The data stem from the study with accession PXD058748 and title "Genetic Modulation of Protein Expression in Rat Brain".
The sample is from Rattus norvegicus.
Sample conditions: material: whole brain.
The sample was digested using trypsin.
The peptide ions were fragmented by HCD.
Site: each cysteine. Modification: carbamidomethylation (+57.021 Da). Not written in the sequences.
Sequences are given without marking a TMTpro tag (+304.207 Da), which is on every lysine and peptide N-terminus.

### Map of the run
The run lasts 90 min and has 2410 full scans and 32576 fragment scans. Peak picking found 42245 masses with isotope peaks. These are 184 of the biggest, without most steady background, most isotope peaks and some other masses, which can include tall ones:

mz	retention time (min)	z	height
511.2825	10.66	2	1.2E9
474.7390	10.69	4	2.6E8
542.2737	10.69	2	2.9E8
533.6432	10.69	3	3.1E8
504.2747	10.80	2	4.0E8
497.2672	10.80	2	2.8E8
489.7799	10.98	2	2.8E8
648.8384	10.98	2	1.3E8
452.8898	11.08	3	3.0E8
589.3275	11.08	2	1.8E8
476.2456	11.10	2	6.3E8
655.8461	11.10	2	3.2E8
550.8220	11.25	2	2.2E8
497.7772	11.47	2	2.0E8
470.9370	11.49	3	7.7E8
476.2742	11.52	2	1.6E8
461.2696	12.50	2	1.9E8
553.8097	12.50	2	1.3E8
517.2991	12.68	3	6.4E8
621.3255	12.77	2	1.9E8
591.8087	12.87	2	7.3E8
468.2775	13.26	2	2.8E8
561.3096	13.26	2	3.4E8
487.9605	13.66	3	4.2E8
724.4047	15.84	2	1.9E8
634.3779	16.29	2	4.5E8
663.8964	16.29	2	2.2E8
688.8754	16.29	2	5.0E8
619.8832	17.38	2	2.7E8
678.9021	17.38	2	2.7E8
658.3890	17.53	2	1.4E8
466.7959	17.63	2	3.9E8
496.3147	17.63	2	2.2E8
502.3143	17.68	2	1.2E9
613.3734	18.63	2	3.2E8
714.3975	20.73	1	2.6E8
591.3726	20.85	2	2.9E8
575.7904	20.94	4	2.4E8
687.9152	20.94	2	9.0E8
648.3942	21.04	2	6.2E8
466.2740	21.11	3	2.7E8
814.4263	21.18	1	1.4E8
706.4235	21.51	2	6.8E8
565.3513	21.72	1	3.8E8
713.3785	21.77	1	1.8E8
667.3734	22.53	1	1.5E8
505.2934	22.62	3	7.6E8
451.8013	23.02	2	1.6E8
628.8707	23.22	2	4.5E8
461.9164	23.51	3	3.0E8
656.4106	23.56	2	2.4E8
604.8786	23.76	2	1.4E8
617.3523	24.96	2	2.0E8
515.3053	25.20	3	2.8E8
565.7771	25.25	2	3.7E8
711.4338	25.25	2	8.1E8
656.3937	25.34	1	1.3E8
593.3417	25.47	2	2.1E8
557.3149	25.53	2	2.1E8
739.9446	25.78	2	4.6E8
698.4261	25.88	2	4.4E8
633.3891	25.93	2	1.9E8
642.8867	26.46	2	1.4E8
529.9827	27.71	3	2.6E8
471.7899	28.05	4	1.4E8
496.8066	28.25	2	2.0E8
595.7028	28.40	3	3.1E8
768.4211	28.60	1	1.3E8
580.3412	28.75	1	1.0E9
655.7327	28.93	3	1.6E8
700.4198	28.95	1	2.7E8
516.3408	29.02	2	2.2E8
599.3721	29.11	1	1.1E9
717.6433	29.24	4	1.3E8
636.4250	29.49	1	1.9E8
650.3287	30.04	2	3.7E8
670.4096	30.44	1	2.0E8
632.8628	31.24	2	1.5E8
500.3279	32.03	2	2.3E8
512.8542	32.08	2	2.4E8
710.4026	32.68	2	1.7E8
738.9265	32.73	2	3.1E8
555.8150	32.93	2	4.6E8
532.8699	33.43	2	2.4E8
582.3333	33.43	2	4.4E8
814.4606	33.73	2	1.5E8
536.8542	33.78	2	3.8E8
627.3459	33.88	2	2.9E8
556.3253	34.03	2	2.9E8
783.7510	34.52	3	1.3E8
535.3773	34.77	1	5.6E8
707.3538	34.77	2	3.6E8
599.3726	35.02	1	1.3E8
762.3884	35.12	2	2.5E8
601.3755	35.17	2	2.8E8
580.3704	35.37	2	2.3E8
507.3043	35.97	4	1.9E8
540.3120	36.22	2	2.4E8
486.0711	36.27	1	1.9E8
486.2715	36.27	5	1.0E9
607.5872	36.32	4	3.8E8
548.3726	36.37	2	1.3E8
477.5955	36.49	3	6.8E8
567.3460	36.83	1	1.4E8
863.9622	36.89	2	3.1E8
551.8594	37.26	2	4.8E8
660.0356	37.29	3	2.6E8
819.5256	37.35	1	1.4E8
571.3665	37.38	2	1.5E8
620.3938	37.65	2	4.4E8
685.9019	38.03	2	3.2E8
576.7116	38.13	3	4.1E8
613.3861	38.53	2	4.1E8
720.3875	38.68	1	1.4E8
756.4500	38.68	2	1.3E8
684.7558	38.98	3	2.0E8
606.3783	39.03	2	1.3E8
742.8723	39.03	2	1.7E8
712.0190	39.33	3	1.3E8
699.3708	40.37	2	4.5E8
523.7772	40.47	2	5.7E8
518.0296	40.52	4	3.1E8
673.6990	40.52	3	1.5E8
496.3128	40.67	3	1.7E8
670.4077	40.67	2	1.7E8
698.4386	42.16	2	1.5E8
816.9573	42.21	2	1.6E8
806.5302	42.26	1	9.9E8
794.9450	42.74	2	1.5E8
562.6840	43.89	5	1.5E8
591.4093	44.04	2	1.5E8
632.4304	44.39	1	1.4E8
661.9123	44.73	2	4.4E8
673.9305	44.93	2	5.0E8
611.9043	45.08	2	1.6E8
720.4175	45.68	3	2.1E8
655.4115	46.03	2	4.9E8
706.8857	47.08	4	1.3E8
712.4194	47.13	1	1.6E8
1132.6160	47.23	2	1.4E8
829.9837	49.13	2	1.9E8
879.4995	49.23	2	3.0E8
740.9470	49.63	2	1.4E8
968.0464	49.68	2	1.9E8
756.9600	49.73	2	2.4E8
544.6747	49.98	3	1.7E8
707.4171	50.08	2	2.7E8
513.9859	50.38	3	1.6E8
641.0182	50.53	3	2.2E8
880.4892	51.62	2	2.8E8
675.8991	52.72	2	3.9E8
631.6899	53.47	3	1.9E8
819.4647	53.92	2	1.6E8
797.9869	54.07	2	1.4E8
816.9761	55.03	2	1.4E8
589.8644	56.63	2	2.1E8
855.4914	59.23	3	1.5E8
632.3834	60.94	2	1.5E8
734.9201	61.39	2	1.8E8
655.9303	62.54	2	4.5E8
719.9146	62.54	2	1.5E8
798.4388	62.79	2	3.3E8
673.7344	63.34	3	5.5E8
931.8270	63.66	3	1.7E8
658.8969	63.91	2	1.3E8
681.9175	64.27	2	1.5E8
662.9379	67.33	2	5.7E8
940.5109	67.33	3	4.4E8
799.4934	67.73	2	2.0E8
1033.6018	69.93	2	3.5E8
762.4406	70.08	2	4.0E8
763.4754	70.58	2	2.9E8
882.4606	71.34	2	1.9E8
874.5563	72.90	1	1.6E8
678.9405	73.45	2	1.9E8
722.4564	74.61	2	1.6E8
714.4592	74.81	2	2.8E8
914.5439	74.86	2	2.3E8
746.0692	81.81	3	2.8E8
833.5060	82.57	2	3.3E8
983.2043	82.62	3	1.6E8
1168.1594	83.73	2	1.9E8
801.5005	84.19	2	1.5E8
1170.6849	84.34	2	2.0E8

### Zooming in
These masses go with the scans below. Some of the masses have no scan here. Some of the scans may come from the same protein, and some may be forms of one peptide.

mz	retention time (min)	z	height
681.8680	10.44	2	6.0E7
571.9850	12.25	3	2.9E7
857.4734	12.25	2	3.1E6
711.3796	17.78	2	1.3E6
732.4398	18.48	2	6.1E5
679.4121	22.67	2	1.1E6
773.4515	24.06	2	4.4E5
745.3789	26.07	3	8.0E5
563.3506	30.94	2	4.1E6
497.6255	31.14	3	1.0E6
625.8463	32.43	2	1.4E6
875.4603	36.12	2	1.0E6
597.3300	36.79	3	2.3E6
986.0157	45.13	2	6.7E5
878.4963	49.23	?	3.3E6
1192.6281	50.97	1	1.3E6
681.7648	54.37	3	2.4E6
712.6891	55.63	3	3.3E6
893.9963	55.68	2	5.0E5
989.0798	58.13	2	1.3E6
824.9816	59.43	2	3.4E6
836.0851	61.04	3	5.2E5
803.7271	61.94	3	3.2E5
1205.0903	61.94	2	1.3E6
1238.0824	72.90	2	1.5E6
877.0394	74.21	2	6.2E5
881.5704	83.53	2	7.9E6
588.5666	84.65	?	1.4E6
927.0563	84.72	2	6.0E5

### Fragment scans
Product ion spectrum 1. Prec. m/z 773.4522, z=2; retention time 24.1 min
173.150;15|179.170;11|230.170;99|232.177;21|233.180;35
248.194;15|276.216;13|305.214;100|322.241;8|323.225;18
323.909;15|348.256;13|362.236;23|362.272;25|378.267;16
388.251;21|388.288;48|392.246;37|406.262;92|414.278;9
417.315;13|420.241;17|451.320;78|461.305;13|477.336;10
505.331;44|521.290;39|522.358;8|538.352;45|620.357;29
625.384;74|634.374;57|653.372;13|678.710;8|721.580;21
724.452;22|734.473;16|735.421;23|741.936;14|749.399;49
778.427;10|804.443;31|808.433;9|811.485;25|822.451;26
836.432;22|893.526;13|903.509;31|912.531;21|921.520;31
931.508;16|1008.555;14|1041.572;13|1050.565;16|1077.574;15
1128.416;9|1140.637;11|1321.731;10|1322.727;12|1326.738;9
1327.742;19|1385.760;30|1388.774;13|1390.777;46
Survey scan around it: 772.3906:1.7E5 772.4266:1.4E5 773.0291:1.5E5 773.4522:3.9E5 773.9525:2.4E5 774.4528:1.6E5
Assignment: TVETSVSSK, very high, 99%
Protein: RIKEN cDNA D430041D05 gene like (G2, A0A8I6GJS5)
Explained peaks: 451.320 -> y1; 538.352 -> y2; 625.384 -> y3; 724.452 -> y4; 811.485 -> y5; 912.531 -> y6; 1041.572 -> y7; 521.290 -> y7^2+; 1140.637 -> y8; 406.262 -> b1; 505.331 -> b2; 634.374 -> b3; 735.421 -> b4; 822.451 -> b5; 921.520 -> b6; 1008.555 -> b7; 804.443 -> b5-H2O; 903.509 -> b6-H2O; 1077.574 -> b8-H2O; 378.267 -> a1; 477.336 -> a2; 893.526 -> a6; 305.214 -> tag ion

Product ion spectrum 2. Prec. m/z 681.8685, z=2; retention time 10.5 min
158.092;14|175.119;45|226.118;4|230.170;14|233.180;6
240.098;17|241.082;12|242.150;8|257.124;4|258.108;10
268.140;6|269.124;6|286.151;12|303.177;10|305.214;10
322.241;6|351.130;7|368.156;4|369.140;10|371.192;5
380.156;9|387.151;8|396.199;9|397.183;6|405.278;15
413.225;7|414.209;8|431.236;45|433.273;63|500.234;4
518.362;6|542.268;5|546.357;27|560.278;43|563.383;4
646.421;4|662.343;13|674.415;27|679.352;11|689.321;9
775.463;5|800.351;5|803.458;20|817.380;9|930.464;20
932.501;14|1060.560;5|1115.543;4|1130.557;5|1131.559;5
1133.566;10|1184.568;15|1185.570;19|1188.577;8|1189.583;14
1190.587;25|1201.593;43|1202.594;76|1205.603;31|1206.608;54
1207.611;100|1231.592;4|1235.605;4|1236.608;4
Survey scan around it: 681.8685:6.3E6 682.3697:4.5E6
Assignment: QLQEEQQR, very high, 99%
Protein: Plectin (Plec, P30427)
Explained peaks: 175.119 -> y1; 303.177 -> y2; 431.236 -> y3; 560.278 -> y4; 689.321 -> y5; 817.380 -> y6; 930.464 -> y7; 433.273 -> b1; 546.357 -> b2; 674.415 -> b3; 803.458 -> b4; 932.501 -> b5; 1060.560 -> b6; 158.092 -> y1-NH3; 286.151 -> y2-NH3; 413.225 -> y3-H2O; 414.209 -> y3-NH3; 542.268 -> y4-H2O; 800.351 -> y6-NH3; 405.278 -> a1; 518.362 -> a2; 646.421 -> a3; 775.463 -> a4; 369.140 -> QEE-H2O internal; 371.192 -> LQE internal; 387.151 -> QEE internal; 500.234 -> LQEE internal; 305.214 -> tag ion

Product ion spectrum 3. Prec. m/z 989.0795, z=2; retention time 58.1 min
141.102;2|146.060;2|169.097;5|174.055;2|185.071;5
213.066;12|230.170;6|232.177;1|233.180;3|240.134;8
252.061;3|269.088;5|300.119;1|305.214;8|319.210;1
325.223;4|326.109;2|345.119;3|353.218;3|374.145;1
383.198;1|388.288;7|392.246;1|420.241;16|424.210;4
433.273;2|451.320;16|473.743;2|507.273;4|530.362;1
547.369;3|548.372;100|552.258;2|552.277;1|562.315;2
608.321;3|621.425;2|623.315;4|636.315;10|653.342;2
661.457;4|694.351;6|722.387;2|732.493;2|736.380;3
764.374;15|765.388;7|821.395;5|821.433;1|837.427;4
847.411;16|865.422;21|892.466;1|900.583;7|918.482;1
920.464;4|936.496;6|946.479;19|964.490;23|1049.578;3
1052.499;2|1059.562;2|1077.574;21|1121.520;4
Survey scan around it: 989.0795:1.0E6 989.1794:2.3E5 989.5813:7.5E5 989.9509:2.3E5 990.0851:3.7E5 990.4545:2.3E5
Assignment: DSEQTVIPAAIPK, very high, 99%
Protein: Serine/threonine-protein kinase WNK1 (Wnk1, Q9JIH7)
Explained peaks: 451.320 -> y1; 548.372 -> y2; 661.457 -> y3; 732.493 -> y4; 900.583 -> y6; 420.241 -> b1; 507.273 -> b2; 636.315 -> b3; 764.374 -> b4; 865.422 -> b5; 964.490 -> b6; 1077.574 -> b7; 530.362 -> y2-H2O; 847.411 -> b5-H2O; 946.479 -> b6-H2O; 1059.562 -> b7-H2O; 392.246 -> a1; 608.321 -> a3; 736.380 -> a4; 837.427 -> a5; 936.496 -> a6; 1049.578 -> a7; 141.102 -> PA-CO internal; 169.097 -> PA internal; 240.134 -> PAA internal; 353.218 -> IPAA internal; 305.214 -> tag ion

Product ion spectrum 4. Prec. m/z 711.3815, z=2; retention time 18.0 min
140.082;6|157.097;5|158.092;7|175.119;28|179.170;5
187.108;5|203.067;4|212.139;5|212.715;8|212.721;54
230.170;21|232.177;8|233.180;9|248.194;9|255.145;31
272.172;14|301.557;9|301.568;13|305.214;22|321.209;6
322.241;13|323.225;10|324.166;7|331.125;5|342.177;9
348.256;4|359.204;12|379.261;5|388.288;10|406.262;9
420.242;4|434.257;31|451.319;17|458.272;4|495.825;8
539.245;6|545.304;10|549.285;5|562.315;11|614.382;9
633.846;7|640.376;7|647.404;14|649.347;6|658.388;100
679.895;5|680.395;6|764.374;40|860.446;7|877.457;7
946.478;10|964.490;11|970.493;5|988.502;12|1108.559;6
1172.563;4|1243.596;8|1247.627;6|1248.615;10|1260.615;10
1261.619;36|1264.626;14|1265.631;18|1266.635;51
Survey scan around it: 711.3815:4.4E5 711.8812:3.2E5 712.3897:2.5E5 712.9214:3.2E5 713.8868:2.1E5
Assignment: EQSDISVSPR, very high, 99%
Protein: RCG21720, isoform CRA_b (rCG_21720, A6J132)
Explained peaks: 175.119 -> y1; 272.172 -> y2; 359.204 -> y3; 458.272 -> y4; 545.304 -> y5; 658.388 -> y6; 860.446 -> y8; 988.502 -> y9; 434.257 -> b1; 562.315 -> b2; 649.347 -> b3; 764.374 -> b4; 877.457 -> b5; 964.490 -> b6; 158.092 -> y1-NH3; 255.145 -> y2-NH3; 342.177 -> y3-NH3; 640.376 -> y6-H2O; 970.493 -> y9-H2O; 946.478 -> b6-H2O; 406.262 -> a1; 187.108 -> SV internal; 203.067 -> SD internal; 331.125 -> QSD internal; 305.214 -> tag ion

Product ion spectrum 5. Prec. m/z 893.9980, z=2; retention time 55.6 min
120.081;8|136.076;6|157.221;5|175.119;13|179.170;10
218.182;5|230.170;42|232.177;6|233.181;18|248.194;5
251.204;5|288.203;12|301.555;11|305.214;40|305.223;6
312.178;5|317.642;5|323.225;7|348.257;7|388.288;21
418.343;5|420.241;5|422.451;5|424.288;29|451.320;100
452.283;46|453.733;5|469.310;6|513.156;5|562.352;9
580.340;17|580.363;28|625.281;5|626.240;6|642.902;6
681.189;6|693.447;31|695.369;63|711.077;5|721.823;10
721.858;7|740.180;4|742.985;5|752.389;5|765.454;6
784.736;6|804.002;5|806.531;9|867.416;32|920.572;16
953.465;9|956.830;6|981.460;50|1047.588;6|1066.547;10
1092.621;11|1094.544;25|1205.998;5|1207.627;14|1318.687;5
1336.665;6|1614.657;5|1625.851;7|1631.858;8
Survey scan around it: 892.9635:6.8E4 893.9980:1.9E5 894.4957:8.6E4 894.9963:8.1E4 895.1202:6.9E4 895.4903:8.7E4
Assignment: FQDGDNILEK, very high, 99%
Protein: Protein fem-1 homolog B (Fem1b, P0C6P7)
Explained peaks: 451.320 -> y1; 580.363 -> y2; 693.447 -> y3; 806.531 -> y4; 920.572 -> y5; 1092.621 -> y7; 452.283 -> b1; 580.340 -> b2; 695.369 -> b3; 752.389 -> b4; 867.416 -> b5; 981.460 -> b6; 1094.544 -> b7; 1207.627 -> b8; 1336.665 -> b9; 562.352 -> y2-H2O; 1318.687 -> y9-NH3; 424.288 -> a1; 953.465 -> a6; 1066.547 -> a7; 120.081 -> imm(F); 305.214 -> tag ion

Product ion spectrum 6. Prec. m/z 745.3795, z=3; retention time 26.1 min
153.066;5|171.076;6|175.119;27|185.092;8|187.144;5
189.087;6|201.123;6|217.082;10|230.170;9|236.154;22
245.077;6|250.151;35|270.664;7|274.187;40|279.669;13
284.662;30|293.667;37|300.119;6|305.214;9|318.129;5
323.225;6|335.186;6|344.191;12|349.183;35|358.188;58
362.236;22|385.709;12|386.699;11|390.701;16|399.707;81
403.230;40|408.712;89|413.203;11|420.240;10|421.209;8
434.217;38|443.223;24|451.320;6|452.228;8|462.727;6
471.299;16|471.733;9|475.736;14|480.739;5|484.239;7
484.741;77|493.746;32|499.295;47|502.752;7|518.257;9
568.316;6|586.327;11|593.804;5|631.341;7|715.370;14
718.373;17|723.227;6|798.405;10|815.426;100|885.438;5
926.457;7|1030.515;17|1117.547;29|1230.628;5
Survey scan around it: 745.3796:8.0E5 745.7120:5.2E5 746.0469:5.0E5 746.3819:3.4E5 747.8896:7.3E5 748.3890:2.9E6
Assignment: GHSETSTLSSQPSIDEVR, very high, 99%
Protein: RIKEN cDNA D430041D05 gene like (G2, A0A8I6GJS5)
Explained peaks: 175.119 -> y1; 274.187 -> y2; 403.230 -> y3; 518.257 -> y4; 631.341 -> y5; 718.373 -> y6; 815.426 -> y7; 1030.515 -> y9; 1117.547 -> y10; 1230.628 -> y11; 362.236 -> b1; 499.295 -> b2; 250.151 -> b2^2+; 586.327 -> b3; 293.667 -> b3^2+; 715.370 -> b4; 358.188 -> b4^2+; 408.712 -> b5^2+; 452.228 -> b6^2+; 502.752 -> b7^2+; 926.457 -> y8-NH3; 568.316 -> b3-H2O; 284.662 -> b3-H2O^2+; 349.183 -> b4-H2O^2+; 798.405 -> b5-H2O; 399.707 -> b5-H2O^2+; 885.438 -> b6-H2O; 443.223 -> b6-H2O^2+; 493.746 -> b7-H2O^2+; 593.804 -> b9-H2O^2+; 471.299 -> a2; 171.076 -> TS-H2O internal; 185.092 -> PS internal; 189.087 -> TS internal; 201.123 -> LS internal; 217.082 -> SE internal; 245.077 -> DE internal; 300.119 -> SET-H2O internal; 318.129 -> SET internal; 413.203 -> PSID internal; 305.214 -> tag ion

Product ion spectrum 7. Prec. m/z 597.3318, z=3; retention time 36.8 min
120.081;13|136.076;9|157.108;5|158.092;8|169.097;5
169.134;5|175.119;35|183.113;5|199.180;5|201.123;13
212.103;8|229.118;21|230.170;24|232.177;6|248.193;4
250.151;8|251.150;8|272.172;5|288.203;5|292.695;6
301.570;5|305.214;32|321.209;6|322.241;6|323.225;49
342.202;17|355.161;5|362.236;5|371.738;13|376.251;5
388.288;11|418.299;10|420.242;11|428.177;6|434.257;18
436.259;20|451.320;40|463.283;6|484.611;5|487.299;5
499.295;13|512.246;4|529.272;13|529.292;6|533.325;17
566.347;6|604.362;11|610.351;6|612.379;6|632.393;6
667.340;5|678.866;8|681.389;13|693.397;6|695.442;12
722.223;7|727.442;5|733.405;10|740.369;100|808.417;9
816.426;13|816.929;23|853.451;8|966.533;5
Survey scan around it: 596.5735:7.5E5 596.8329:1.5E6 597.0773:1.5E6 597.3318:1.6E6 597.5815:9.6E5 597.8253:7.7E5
Assignment: EVAEADEVRQALR, very high, 99%
Protein: Plectin (Plec, P30427)
Explained peaks: 175.119 -> y1; 288.203 -> y2; 487.299 -> y4; 371.738 -> y6^2+; 436.259 -> y7^2+; 529.292 -> y9^2+; 678.866 -> y12^2+; 434.257 -> b1; 533.325 -> b2; 604.362 -> b3; 733.405 -> b4; 157.108 -> y1-H2O; 158.092 -> y1-NH3; 305.214 -> tag ion

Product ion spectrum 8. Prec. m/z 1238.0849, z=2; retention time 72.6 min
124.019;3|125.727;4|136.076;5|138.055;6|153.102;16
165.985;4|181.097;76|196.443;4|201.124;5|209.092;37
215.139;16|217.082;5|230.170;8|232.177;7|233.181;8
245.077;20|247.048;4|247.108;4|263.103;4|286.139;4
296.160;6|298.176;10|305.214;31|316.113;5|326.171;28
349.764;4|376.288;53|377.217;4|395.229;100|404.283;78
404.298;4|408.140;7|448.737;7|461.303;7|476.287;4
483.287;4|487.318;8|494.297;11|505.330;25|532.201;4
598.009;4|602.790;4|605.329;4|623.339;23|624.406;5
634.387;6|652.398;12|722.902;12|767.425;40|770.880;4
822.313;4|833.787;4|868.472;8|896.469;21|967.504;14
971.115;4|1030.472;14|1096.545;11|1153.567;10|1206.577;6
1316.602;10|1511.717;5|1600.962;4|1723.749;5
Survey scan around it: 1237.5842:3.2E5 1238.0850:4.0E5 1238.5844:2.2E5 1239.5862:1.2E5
Assignment: VTFDEAEGLDEYDEVPM[Oxidation]PV, high, 90%
Protein: Band 3 anion transport protein (Slc4a1, P23562)
Explained peaks: 215.139 -> y2; 404.283 -> b1; 505.330 -> b2; 652.398 -> b3; 767.425 -> b4; 896.469 -> b5; 967.504 -> b6; 1096.545 -> b7; 1153.567 -> b8; 298.176 -> y3-CH4SO; 395.229 -> y4-CH4SO; 494.297 -> y5-CH4SO; 623.339 -> y6-CH4SO; 1030.472 -> y9-CH4SO; 487.318 -> b2-H2O; 634.387 -> b3-H2O; 376.288 -> a1; 624.406 -> a3; 868.472 -> a5; 286.139 -> GLD internal; 316.113 -> DEA internal; 326.171 -> EVP internal; 408.140 -> DEY internal; 136.076 -> imm(Y); 305.214 -> tag ion

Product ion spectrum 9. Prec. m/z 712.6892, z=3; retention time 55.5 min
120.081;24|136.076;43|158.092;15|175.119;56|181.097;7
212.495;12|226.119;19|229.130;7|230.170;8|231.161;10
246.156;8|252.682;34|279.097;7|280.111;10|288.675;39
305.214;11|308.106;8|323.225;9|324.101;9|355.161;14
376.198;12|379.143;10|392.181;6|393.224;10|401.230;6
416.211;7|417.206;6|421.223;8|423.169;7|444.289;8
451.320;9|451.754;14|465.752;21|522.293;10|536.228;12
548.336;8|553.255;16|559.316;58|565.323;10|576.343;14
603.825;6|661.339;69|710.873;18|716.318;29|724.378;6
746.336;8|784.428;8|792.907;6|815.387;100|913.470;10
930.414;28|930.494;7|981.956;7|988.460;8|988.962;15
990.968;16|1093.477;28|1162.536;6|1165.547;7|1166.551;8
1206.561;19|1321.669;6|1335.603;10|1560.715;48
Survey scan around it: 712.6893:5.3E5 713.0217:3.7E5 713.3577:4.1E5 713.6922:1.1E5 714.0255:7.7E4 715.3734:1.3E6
Assignment: RDPQELYDVYCFAR, very high, 99%
Protein: Neurocan core protein (Ncan, P55067)
Explained peaks: 175.119 -> y1; 246.156 -> y2; 393.224 -> y3; 553.255 -> y4; 716.318 -> y5; 815.387 -> y6; 930.414 -> y7; 1093.477 -> y8; 1206.561 -> y9; 1335.603 -> y10; 1560.715 -> y12; 231.161 -> b1^2+; 576.343 -> b2; 288.675 -> b2^2+; 401.230 -> b4^2+; 930.494 -> b5; 465.752 -> b5^2+; 522.293 -> b6^2+; 603.825 -> b7^2+; 1321.669 -> b8; 661.339 -> b8^2+; 710.873 -> b9^2+; 158.092 -> y1-NH3; 229.130 -> y2-NH3; 376.198 -> y3-NH3; 536.228 -> y4-NH3; 559.316 -> b2-NH3; 784.428 -> b4-NH3; 913.470 -> b5-NH3; 226.119 -> PQ internal; 279.097 -> YD internal; 280.111 -> CF-CO internal; 308.106 -> CF internal; 324.101 -> YC internal; 355.161 -> PQE internal; 379.143 -> CFA internal; 392.181 -> LYD internal; 423.169 -> VYC internal; 746.336 -> PQELYD internal; 120.081 -> imm(F); 136.076 -> imm(Y); 305.214 -> tag ion

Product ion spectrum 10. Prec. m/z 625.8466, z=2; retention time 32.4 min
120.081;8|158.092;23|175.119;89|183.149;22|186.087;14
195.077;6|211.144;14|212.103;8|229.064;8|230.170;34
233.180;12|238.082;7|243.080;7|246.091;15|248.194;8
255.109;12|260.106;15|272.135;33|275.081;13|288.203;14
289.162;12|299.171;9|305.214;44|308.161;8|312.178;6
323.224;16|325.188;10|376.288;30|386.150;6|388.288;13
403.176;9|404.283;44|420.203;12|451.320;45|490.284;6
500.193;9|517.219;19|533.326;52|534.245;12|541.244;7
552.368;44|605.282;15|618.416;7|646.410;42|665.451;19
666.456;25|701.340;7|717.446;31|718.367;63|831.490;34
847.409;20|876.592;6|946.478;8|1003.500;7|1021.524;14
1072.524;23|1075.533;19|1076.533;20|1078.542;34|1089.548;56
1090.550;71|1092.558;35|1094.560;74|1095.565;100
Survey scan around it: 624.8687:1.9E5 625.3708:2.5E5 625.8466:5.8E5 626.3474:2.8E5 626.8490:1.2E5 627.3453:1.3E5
Assignment: VELANMNR, very high, 99%
Protein: Ubiquitin-like modifier-activating enzyme 5 (Uba5, Q5M7A4)
Explained peaks: 175.119 -> y1; 289.162 -> y2; 420.203 -> y3; 534.245 -> y4; 605.282 -> y5; 718.367 -> y6; 847.409 -> y7; 404.283 -> b1; 533.326 -> b2; 646.410 -> b3; 717.446 -> b4; 831.490 -> b5; 158.092 -> y1-NH3; 272.135 -> y2-NH3; 403.176 -> y3-NH3; 517.219 -> y4-NH3; 701.340 -> y6-NH3; 376.288 -> a1; 618.416 -> a3; 299.171 -> LAN internal; 305.214 -> tag ion

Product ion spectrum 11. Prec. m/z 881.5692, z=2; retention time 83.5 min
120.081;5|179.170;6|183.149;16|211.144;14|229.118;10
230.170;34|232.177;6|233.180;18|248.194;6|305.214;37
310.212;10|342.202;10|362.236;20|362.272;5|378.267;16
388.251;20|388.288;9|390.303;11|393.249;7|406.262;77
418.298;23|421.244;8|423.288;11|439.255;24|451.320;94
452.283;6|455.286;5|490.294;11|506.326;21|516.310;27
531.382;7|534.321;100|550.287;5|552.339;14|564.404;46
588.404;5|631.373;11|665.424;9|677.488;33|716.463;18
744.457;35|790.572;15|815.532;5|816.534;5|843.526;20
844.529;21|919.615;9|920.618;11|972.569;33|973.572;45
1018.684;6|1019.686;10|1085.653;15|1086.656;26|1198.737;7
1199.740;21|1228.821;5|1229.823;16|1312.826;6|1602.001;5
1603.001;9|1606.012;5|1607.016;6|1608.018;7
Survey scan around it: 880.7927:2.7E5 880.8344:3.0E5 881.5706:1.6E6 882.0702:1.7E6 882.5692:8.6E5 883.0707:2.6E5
Assignment: TQPIVEILLK, very high, 99%
Protein: Calcium binding protein 39-like (Cab39l, F7FIZ4)
Explained peaks: 451.320 -> y1; 564.404 -> y2; 677.488 -> y3; 790.572 -> y4; 919.615 -> y5; 1018.684 -> y6; 1228.821 -> y8; 406.262 -> b1; 534.321 -> b2; 631.373 -> b3; 744.457 -> b4; 843.526 -> b5; 972.569 -> b6; 1085.653 -> b7; 1198.737 -> b8; 516.310 -> b2-H2O; 378.267 -> a1; 506.326 -> a2; 716.463 -> a4; 815.532 -> a5; 183.149 -> PI-CO internal; 211.144 -> PI internal; 229.118 -> VE internal; 310.212 -> PIV internal; 342.202 -> IVE internal; 439.255 -> PIVE internal; 455.286 -> IVEI internal; 552.339 -> PIVEI internal; 665.424 -> PIVEIL internal; 305.214 -> tag ion; 816.534 -> a5 isotope; 844.529 -> b5 isotope

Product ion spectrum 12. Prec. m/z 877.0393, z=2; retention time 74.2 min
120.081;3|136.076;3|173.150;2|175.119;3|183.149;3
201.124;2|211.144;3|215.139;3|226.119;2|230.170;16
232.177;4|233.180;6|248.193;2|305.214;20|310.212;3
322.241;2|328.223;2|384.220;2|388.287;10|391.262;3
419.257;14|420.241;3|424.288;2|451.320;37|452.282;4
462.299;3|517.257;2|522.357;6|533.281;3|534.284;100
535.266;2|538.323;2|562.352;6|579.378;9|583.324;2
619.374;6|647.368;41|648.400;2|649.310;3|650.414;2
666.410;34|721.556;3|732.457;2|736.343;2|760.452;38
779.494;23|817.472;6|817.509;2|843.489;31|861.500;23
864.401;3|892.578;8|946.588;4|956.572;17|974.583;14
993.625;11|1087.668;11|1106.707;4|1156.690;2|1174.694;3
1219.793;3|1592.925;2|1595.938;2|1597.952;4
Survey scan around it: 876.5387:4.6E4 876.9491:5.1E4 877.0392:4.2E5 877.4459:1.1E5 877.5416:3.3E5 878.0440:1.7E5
Assignment: NDIITIISQK, very high, 99%
Protein: Small G protein signaling modulator 3 (Sgsm3, Q6P6R7)
Explained peaks: 451.320 -> y1; 579.378 -> y2; 666.410 -> y3; 779.494 -> y4; 892.578 -> y5; 993.625 -> y6; 1106.707 -> y7; 1219.793 -> y8; 419.257 -> b1; 534.284 -> b2; 647.368 -> b3; 760.452 -> b4; 861.500 -> b5; 974.583 -> b6; 1087.668 -> b7; 1174.694 -> b8; 562.352 -> y2-NH3; 648.400 -> y3-H2O; 517.257 -> b2-NH3; 843.489 -> b5-H2O; 956.572 -> b6-H2O; 1156.690 -> b8-H2O; 391.262 -> a1; 619.374 -> a3; 732.457 -> a4; 946.588 -> a6; 201.124 -> IS internal; 215.139 -> IT internal; 310.212 -> IIT-H2O internal; 328.223 -> IIT internal; 305.214 -> tag ion

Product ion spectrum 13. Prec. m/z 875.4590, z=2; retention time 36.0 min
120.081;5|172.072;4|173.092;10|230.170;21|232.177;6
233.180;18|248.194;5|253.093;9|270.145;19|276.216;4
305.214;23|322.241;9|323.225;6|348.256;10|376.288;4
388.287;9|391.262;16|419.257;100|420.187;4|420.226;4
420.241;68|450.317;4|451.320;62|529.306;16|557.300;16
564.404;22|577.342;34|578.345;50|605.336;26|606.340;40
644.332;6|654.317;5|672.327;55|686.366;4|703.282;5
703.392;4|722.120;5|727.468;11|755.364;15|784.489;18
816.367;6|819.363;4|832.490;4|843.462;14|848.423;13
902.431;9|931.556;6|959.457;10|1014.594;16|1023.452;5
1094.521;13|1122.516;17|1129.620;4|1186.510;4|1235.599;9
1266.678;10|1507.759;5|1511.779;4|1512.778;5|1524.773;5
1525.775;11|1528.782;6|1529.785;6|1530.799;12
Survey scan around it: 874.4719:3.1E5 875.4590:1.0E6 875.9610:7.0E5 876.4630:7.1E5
Assignment: DHDM[Oxidation]FGYIK, very high, 99%
Protein: NADH dehydrogenase [ubiquinone] 1 subunit C2 (Ndufc2, A6I691)
Explained peaks: 451.320 -> y1; 564.404 -> y2; 727.468 -> y3; 784.489 -> y4; 931.556 -> y5; 420.241 -> b1; 557.300 -> b2; 672.327 -> b3; 819.363 -> b4; 1023.452 -> b6; 1186.510 -> b7; 1014.594 -> y6-CH4SO; 1129.620 -> y7-CH4SO; 1266.678 -> y8-CH4SO; 654.317 -> b3-H2O; 755.364 -> b4-CH4SO; 902.431 -> b5-CH4SO; 959.457 -> b6-CH4SO; 1122.516 -> b7-CH4SO; 1235.599 -> b8-CH4SO; 529.306 -> a2; 644.332 -> a3; 843.462 -> prec-CH4SO^2+; 120.081 -> imm(F); 305.214 -> tag ion

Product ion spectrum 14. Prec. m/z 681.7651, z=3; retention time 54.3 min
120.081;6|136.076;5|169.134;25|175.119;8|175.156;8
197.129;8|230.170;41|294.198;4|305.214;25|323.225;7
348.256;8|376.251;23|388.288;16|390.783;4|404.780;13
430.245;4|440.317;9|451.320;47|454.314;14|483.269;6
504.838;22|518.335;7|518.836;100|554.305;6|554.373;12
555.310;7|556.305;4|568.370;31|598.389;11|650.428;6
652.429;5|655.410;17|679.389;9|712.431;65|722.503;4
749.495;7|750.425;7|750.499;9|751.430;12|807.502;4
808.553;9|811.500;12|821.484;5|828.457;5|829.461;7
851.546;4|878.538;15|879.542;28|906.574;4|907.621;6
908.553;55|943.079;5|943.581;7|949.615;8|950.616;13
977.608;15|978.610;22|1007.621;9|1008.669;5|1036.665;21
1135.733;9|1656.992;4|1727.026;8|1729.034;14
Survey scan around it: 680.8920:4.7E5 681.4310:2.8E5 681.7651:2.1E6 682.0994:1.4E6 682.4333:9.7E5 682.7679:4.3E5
Assignment: AKVEVPVGGFK, very high, 99%
Protein: Plectin (Plec, P30427)
Explained peaks: 451.320 -> y1; 598.389 -> y2; 655.410 -> y3; 712.431 -> y4; 811.500 -> y5; 908.553 -> y6; 1007.621 -> y7; 376.251 -> b1; 808.553 -> b2; 404.780 -> b2^2+; 907.621 -> b3; 454.314 -> b3^2+; 1036.665 -> b4; 518.836 -> b4^2+; 1135.733 -> b5; 568.370 -> b5^2+; 348.256 -> a1; 1008.669 -> a4; 169.134 -> VP-CO internal; 197.129 -> VP internal; 120.081 -> imm(F); 305.214 -> tag ion

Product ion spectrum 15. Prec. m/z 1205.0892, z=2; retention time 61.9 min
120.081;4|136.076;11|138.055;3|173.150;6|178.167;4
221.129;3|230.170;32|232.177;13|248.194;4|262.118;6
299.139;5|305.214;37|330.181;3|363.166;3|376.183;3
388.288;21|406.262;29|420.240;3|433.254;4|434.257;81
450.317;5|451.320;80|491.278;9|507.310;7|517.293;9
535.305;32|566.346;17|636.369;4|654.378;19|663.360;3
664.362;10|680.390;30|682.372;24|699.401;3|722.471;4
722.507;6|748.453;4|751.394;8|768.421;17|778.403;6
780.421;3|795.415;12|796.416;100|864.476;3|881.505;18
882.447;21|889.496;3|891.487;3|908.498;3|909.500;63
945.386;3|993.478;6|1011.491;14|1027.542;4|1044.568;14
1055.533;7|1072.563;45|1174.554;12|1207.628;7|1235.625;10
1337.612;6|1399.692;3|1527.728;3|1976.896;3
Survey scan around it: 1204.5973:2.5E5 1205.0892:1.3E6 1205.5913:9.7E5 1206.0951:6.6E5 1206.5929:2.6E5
Assignment: ETFNLYYYESDNDK, very high, 99%
Protein: receptor protein-tyrosine kinase (Epha4, D3ZZK3)
Explained peaks: 451.320 -> y1; 566.346 -> y2; 680.390 -> y3; 795.415 -> y4; 882.447 -> y5; 1011.491 -> y6; 1174.554 -> y7; 1337.612 -> y8; 434.257 -> b1; 535.305 -> b2; 682.372 -> b3; 796.416 -> b4; 909.500 -> b5; 1072.563 -> b6; 1235.625 -> b7; 1527.728 -> b9; 663.360 -> y3-NH3; 993.478 -> y6-H2O; 517.293 -> b2-H2O; 664.362 -> b3-H2O; 778.403 -> b4-H2O; 891.487 -> b5-H2O; 1055.533 -> b6-NH3; 406.262 -> a1; 507.310 -> a2; 654.378 -> a3; 768.421 -> a4; 881.505 -> a5; 1044.568 -> a6; 1207.628 -> a7; 262.118 -> FN internal; 363.166 -> TFN internal; 120.081 -> imm(F); 136.076 -> imm(Y); 305.214 -> tag ion

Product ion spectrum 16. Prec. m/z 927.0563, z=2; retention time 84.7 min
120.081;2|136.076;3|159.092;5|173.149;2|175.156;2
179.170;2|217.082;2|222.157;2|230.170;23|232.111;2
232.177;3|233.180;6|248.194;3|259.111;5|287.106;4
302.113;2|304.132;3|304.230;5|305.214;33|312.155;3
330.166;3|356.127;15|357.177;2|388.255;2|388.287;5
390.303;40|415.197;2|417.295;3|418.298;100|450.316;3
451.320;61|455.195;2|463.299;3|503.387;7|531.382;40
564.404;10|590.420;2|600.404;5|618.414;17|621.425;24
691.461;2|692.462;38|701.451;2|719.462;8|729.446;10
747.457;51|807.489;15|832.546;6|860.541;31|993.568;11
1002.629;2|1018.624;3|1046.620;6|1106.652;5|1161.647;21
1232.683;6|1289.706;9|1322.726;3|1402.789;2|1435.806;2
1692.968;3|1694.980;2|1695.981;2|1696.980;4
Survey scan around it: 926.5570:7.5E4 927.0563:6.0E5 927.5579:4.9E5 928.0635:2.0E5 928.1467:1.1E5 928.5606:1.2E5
Assignment: LISELWDAGIK, very high, 99%
Protein: Histidine--tRNA ligase, cytoplasmic (Hars1, Q4QQV4)
Explained peaks: 451.320 -> y1; 564.404 -> y2; 621.425 -> y3; 692.462 -> y4; 807.489 -> y5; 993.568 -> y6; 1106.652 -> y7; 1322.726 -> y9; 1435.806 -> y10; 418.298 -> b1; 531.382 -> b2; 618.414 -> b3; 747.457 -> b4; 860.541 -> b5; 1046.620 -> b6; 1161.647 -> b7; 1232.683 -> b8; 1289.706 -> b9; 1402.789 -> b10; 600.404 -> b3-H2O; 729.446 -> b4-H2O; 390.303 -> a1; 503.387 -> a2; 590.420 -> a3; 719.462 -> a4; 832.546 -> a5; 1018.624 -> a6; 217.082 -> SE internal; 302.113 -> WD internal; 312.155 -> ISE-H2O internal; 330.166 -> ISE internal; 357.177 -> DAGI internal; 415.197 -> LWD internal; 159.092 -> imm(W); 305.214 -> tag ion

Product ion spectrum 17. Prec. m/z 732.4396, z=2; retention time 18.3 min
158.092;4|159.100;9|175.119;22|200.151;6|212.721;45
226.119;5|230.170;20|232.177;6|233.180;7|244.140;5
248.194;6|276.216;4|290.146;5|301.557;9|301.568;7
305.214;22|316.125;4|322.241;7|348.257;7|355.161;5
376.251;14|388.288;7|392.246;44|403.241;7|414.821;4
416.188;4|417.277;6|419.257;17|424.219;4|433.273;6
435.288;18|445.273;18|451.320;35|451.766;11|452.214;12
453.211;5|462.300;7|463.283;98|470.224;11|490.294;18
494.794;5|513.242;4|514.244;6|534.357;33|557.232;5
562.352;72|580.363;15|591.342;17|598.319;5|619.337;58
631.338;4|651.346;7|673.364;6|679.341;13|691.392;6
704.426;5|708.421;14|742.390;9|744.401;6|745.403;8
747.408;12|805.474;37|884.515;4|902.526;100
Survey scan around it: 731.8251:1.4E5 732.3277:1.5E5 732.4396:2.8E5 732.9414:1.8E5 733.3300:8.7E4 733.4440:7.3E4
Assignment: SAVPPQEK, very high, 99%
Protein: Calpastatin (Cast, P27321)
Explained peaks: 451.320 -> y1; 580.363 -> y2; 708.421 -> y3; 805.474 -> y4; 403.241 -> y4^2+; 902.526 -> y5; 451.766 -> y5^2+; 392.246 -> b1; 463.283 -> b2; 562.352 -> b3; 884.515 -> b6; 691.392 -> y3-NH3; 445.273 -> b2-H2O; 435.288 -> a2; 534.357 -> a3; 226.119 -> PQ internal; 355.161 -> PQE internal; 452.214 -> PPQE internal; 305.214 -> tag ion

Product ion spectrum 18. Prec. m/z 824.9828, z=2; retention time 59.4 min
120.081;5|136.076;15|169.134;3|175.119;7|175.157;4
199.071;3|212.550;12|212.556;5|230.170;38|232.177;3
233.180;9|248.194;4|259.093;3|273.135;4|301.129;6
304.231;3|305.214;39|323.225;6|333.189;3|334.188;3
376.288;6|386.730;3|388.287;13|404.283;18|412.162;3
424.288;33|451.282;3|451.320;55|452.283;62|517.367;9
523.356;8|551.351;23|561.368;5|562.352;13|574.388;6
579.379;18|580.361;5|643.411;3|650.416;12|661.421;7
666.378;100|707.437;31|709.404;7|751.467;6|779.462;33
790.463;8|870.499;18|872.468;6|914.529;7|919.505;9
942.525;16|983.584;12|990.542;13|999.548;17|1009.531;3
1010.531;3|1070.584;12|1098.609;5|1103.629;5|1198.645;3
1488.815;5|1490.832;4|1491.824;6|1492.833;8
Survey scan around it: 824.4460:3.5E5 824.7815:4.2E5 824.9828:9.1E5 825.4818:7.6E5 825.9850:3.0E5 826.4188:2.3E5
Assignment: FVDLYGAQK, very high, 99%
Protein: Trifunctional enzyme subunit alpha, mitochondrial (Hadha, Q64428)
Explained peaks: 451.320 -> y1; 579.379 -> y2; 650.416 -> y3; 707.437 -> y4; 870.499 -> y5; 983.584 -> y6; 1098.609 -> y7; 452.283 -> b1; 551.351 -> b2; 666.378 -> b3; 779.462 -> b4; 942.525 -> b5; 999.548 -> b6; 1070.584 -> b7; 1198.645 -> b8; 561.368 -> y2-H2O; 562.352 -> y2-NH3; 424.288 -> a1; 523.356 -> a2; 751.467 -> a4; 914.529 -> a5; 120.081 -> imm(F); 136.076 -> imm(Y); 305.214 -> tag ion

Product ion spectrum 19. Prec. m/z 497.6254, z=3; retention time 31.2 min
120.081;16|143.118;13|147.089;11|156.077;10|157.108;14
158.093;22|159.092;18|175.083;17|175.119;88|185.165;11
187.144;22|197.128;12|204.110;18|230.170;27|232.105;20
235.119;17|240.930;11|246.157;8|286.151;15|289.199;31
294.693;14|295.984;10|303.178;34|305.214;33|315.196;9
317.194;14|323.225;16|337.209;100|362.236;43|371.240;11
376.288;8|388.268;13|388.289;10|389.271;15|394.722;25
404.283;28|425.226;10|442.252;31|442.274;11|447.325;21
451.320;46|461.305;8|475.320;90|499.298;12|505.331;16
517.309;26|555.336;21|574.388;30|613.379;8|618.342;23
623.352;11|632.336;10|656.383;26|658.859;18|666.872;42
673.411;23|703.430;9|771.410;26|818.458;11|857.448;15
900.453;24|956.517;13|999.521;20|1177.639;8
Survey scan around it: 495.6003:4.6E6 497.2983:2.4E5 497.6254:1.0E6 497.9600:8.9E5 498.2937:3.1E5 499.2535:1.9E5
Assignment: GLVEDTLRQR, very high, 99%
Protein: Plectin (Plec, P30427)
Explained peaks: 175.119 -> y1; 303.178 -> y2; 673.411 -> y5; 337.209 -> y5^2+; 394.722 -> y6^2+; 362.236 -> b1; 475.320 -> b2; 574.388 -> b3; 703.430 -> b4; 818.458 -> b5; 157.108 -> y1-H2O; 158.093 -> y1-NH3; 286.151 -> y2-NH3; 442.252 -> y3-NH3; 555.336 -> y4-NH3; 656.383 -> y5-NH3; 771.410 -> y6-NH3; 900.453 -> y7-NH3; 999.521 -> y8-NH3; 447.325 -> a2; 371.240 -> TLR internal; 499.298 -> TLRQ internal; 305.214 -> tag ion

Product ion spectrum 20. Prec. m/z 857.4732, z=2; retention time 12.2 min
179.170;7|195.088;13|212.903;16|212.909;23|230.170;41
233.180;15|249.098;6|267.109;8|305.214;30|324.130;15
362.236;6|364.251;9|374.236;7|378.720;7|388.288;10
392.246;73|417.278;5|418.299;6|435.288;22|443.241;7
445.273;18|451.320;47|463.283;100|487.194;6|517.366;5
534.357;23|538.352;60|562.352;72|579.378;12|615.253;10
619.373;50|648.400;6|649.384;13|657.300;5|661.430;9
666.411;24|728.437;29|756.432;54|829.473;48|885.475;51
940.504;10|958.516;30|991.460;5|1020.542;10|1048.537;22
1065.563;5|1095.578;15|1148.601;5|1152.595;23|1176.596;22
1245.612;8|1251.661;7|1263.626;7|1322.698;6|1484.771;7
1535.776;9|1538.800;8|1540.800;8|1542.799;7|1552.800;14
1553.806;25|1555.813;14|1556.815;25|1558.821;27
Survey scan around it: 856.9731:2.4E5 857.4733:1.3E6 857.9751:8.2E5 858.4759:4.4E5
Assignment: SAVGHEYQSK, very high, 99%
Protein: Src substrate cortactin (Cttn, Q66HL2)
Explained peaks: 451.320 -> y1; 538.352 -> y2; 666.411 -> y3; 829.473 -> y4; 958.516 -> y5; 1095.578 -> y6; 1152.595 -> y7; 1251.661 -> y8; 1322.698 -> y9; 392.246 -> b1; 463.283 -> b2; 562.352 -> b3; 619.373 -> b4; 756.432 -> b5; 378.720 -> b5^2+; 885.475 -> b6; 443.241 -> b6^2+; 1048.537 -> b7; 1176.596 -> b8; 1263.626 -> b9; 648.400 -> y3-H2O; 649.384 -> y3-NH3; 940.504 -> y5-H2O; 445.273 -> b2-H2O; 1245.612 -> b9-H2O; 364.251 -> a1; 435.288 -> a2; 534.357 -> a3; 728.437 -> a5; 1020.542 -> a7; 1148.601 -> a8; 195.088 -> GH internal; 249.098 -> HE-H2O internal; 267.109 -> HE internal; 324.130 -> GHE internal; 487.194 -> GHEY internal; 305.214 -> tag ion

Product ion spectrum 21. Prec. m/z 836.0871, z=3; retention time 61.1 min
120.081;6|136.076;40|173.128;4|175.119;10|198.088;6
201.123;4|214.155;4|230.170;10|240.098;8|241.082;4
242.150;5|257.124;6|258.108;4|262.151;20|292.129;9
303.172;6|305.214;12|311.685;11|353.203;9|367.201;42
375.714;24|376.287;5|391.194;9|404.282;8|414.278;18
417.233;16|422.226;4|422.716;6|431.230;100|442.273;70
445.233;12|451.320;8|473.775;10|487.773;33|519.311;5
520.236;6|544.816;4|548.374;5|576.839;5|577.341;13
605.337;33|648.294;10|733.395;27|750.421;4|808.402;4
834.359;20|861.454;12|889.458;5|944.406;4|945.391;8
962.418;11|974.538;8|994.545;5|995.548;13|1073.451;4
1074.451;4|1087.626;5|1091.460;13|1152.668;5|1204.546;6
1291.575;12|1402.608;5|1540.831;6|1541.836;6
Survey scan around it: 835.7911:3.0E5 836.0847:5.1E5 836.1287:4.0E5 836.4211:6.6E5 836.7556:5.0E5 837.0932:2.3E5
Assignment: HYQQLLQSLEQGEQEESR, very high, 99%
Protein: Plectin (Plec, P30427)
Explained peaks: 175.119 -> y1; 262.151 -> y2; 391.194 -> y3; 520.236 -> y4; 648.294 -> y5; 834.359 -> y7; 962.418 -> y8; 1091.460 -> y9; 1204.546 -> y10; 1291.575 -> y11; 442.273 -> b1; 605.337 -> b2; 303.172 -> b2^2+; 733.395 -> b3; 367.201 -> b3^2+; 861.454 -> b4; 431.230 -> b4^2+; 974.538 -> b5; 487.773 -> b5^2+; 1087.626 -> b6; 944.406 -> y8-H2O; 945.391 -> y8-NH3; 1073.451 -> y9-H2O; 1402.608 -> y12-NH3; 422.226 -> b4-H2O^2+; 422.716 -> b4-NH3^2+; 414.278 -> a1; 577.341 -> a2; 173.128 -> SL-CO internal; 201.123 -> SL internal; 214.155 -> QL-CO internal; 240.098 -> EQ-H2O internal; 242.150 -> QL internal; 257.124 -> QQ internal; 258.108 -> EQ internal; 292.129 -> YQ internal; 136.076 -> imm(Y); 305.214 -> tag ion; 1074.451 -> y9-H2O isotope

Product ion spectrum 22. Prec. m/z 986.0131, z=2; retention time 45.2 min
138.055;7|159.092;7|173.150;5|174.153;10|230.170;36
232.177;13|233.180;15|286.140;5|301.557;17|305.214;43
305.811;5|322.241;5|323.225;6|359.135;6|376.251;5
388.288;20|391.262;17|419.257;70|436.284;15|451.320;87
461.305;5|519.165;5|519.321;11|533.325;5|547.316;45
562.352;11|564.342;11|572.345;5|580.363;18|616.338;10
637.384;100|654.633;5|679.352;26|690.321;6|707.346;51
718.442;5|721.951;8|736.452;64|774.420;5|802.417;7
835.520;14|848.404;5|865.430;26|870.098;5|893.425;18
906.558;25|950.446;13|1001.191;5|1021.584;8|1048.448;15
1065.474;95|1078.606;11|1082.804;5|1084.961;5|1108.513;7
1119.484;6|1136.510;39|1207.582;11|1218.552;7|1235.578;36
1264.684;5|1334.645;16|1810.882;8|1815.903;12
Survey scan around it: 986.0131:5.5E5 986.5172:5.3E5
Assignment: NQCWGDAVVGEK, very high, 99%
Protein: Protein transport protein sec16 (Sec16a, A0A8I5ZTA3)
Explained peaks: 451.320 -> y1; 580.363 -> y2; 637.384 -> y3; 736.452 -> y4; 835.520 -> y5; 906.558 -> y6; 1021.584 -> y7; 1078.606 -> y8; 1264.684 -> y9; 419.257 -> b1; 547.316 -> b2; 707.346 -> b3; 893.425 -> b4; 950.446 -> b5; 1065.474 -> b6; 1136.510 -> b7; 1235.578 -> b8; 1334.645 -> b9; 562.352 -> y2-H2O; 718.442 -> y4-H2O; 690.321 -> b3-NH3; 1048.448 -> b6-NH3; 1119.484 -> b7-NH3; 1218.552 -> b8-NH3; 391.262 -> a1; 519.321 -> a2; 679.352 -> a3; 865.430 -> a4; 1108.513 -> a7; 1207.582 -> a8; 286.140 -> DAV internal; 359.135 -> WGD internal; 519.165 -> CWGD internal; 159.092 -> imm(W); 305.214 -> tag ion

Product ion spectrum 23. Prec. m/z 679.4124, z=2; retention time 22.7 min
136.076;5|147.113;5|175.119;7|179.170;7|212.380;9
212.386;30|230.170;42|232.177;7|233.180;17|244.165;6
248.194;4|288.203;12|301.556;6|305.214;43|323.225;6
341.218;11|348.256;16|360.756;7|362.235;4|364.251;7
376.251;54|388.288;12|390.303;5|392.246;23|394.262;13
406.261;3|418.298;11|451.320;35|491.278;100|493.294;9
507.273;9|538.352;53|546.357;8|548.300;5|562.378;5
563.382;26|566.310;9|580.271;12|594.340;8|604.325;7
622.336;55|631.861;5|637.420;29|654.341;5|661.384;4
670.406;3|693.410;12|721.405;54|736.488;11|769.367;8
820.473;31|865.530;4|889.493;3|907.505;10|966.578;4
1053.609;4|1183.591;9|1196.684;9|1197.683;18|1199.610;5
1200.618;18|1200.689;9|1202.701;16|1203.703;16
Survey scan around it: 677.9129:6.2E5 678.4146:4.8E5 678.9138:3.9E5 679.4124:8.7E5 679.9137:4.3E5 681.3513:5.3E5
Assignment: STEVVSK, high, 90%
Protein: Nuclear receptor binding SET domain protein 3 (Nsd3, A0A0G2K001)
Explained peaks: 451.320 -> y1; 538.352 -> y2; 637.420 -> y3; 736.488 -> y4; 865.530 -> y5; 966.578 -> y6; 392.246 -> b1; 493.294 -> b2; 622.336 -> b3; 721.405 -> b4; 820.473 -> b5; 907.505 -> b6; 604.325 -> b3-H2O; 889.493 -> b6-H2O; 364.251 -> a1; 594.340 -> a3; 693.410 -> a4; 670.406 -> prec-H2O^2+; 305.214 -> tag ion

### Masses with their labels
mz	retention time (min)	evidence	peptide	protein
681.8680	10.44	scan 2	QLQEEQQR	Plec
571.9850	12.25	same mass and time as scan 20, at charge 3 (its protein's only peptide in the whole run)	SAVGHEYQSK	Cttn (rests on one peptide)
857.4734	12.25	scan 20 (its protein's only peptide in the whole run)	SAVGHEYQSK	Cttn (rests on one peptide)
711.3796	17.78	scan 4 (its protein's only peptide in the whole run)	EQSDISVSPR	RCG21720, isoform CRA_b (A6J132) (rests on one peptide)
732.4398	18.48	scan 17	SAVPPQEK	Cast
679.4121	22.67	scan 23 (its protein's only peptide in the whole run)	STEVVSK	Nsd3 (rests on one peptide)
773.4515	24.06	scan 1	TVETSVSSK	RIKEN cDNA D430041D05 gene like (A0A8I6GJS5)
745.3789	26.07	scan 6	GHSETSTLSSQPSIDEVR	RIKEN cDNA D430041D05 gene like (A0A8I6GJS5)
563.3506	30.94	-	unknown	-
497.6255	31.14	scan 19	GLVEDTLRQR	Plec
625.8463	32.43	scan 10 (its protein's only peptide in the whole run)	VELANMNR	Uba5 (rests on one peptide)
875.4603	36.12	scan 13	DHDM[Oxidation]FGYIK	Ndufc2
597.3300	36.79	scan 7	EVAEADEVRQALR	Plec
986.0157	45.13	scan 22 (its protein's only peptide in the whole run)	NQCWGDAVVGEK	Sec16a (rests on one peptide)
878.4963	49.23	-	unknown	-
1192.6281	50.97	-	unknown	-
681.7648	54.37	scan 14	AKVEVPVGGFK	Plec
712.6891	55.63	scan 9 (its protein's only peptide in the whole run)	RDPQELYDVYCFAR	Ncan (rests on one peptide)
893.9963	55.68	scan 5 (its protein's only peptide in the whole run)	FQDGDNILEK	Fem1b (rests on one peptide)
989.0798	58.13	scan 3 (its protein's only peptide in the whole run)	DSEQTVIPAAIPK	Wnk1 (rests on one peptide)
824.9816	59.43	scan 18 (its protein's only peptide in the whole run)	FVDLYGAQK	Hadha (rests on one peptide)
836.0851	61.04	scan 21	HYQQLLQSLEQGEQEESR	Plec
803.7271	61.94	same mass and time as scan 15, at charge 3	ETFNLYYYESDNDK	Epha4
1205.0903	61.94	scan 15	ETFNLYYYESDNDK	Epha4
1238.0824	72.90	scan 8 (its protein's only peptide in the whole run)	VTFDEAEGLDEYDEVPM[Oxidation]PV	Slc4a1 (rests on one peptide)
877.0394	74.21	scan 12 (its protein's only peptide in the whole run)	NDIITIISQK	Sgsm3 (rests on one peptide)
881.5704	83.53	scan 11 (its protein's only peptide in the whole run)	TQPIVEILLK	Cab39l (rests on one peptide)
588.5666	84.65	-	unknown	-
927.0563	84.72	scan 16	LISELWDAGIK	Hars1

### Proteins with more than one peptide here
- Scans 1 and 6: 2 peptides of RIKEN cDNA D430041D05 gene like (G2, A0A8I6GJS5). These scans cover residues 926-934 and 1833-1850 of its 2148 residues.
- Scans 2, 7, 14, 19 and 21: 5 peptides of Plectin (Plec, P30427). These scans cover residues 1104-1121, 2051-2060, 2669-2676, 3149-3161 and 3377-3387 of its 4687 residues.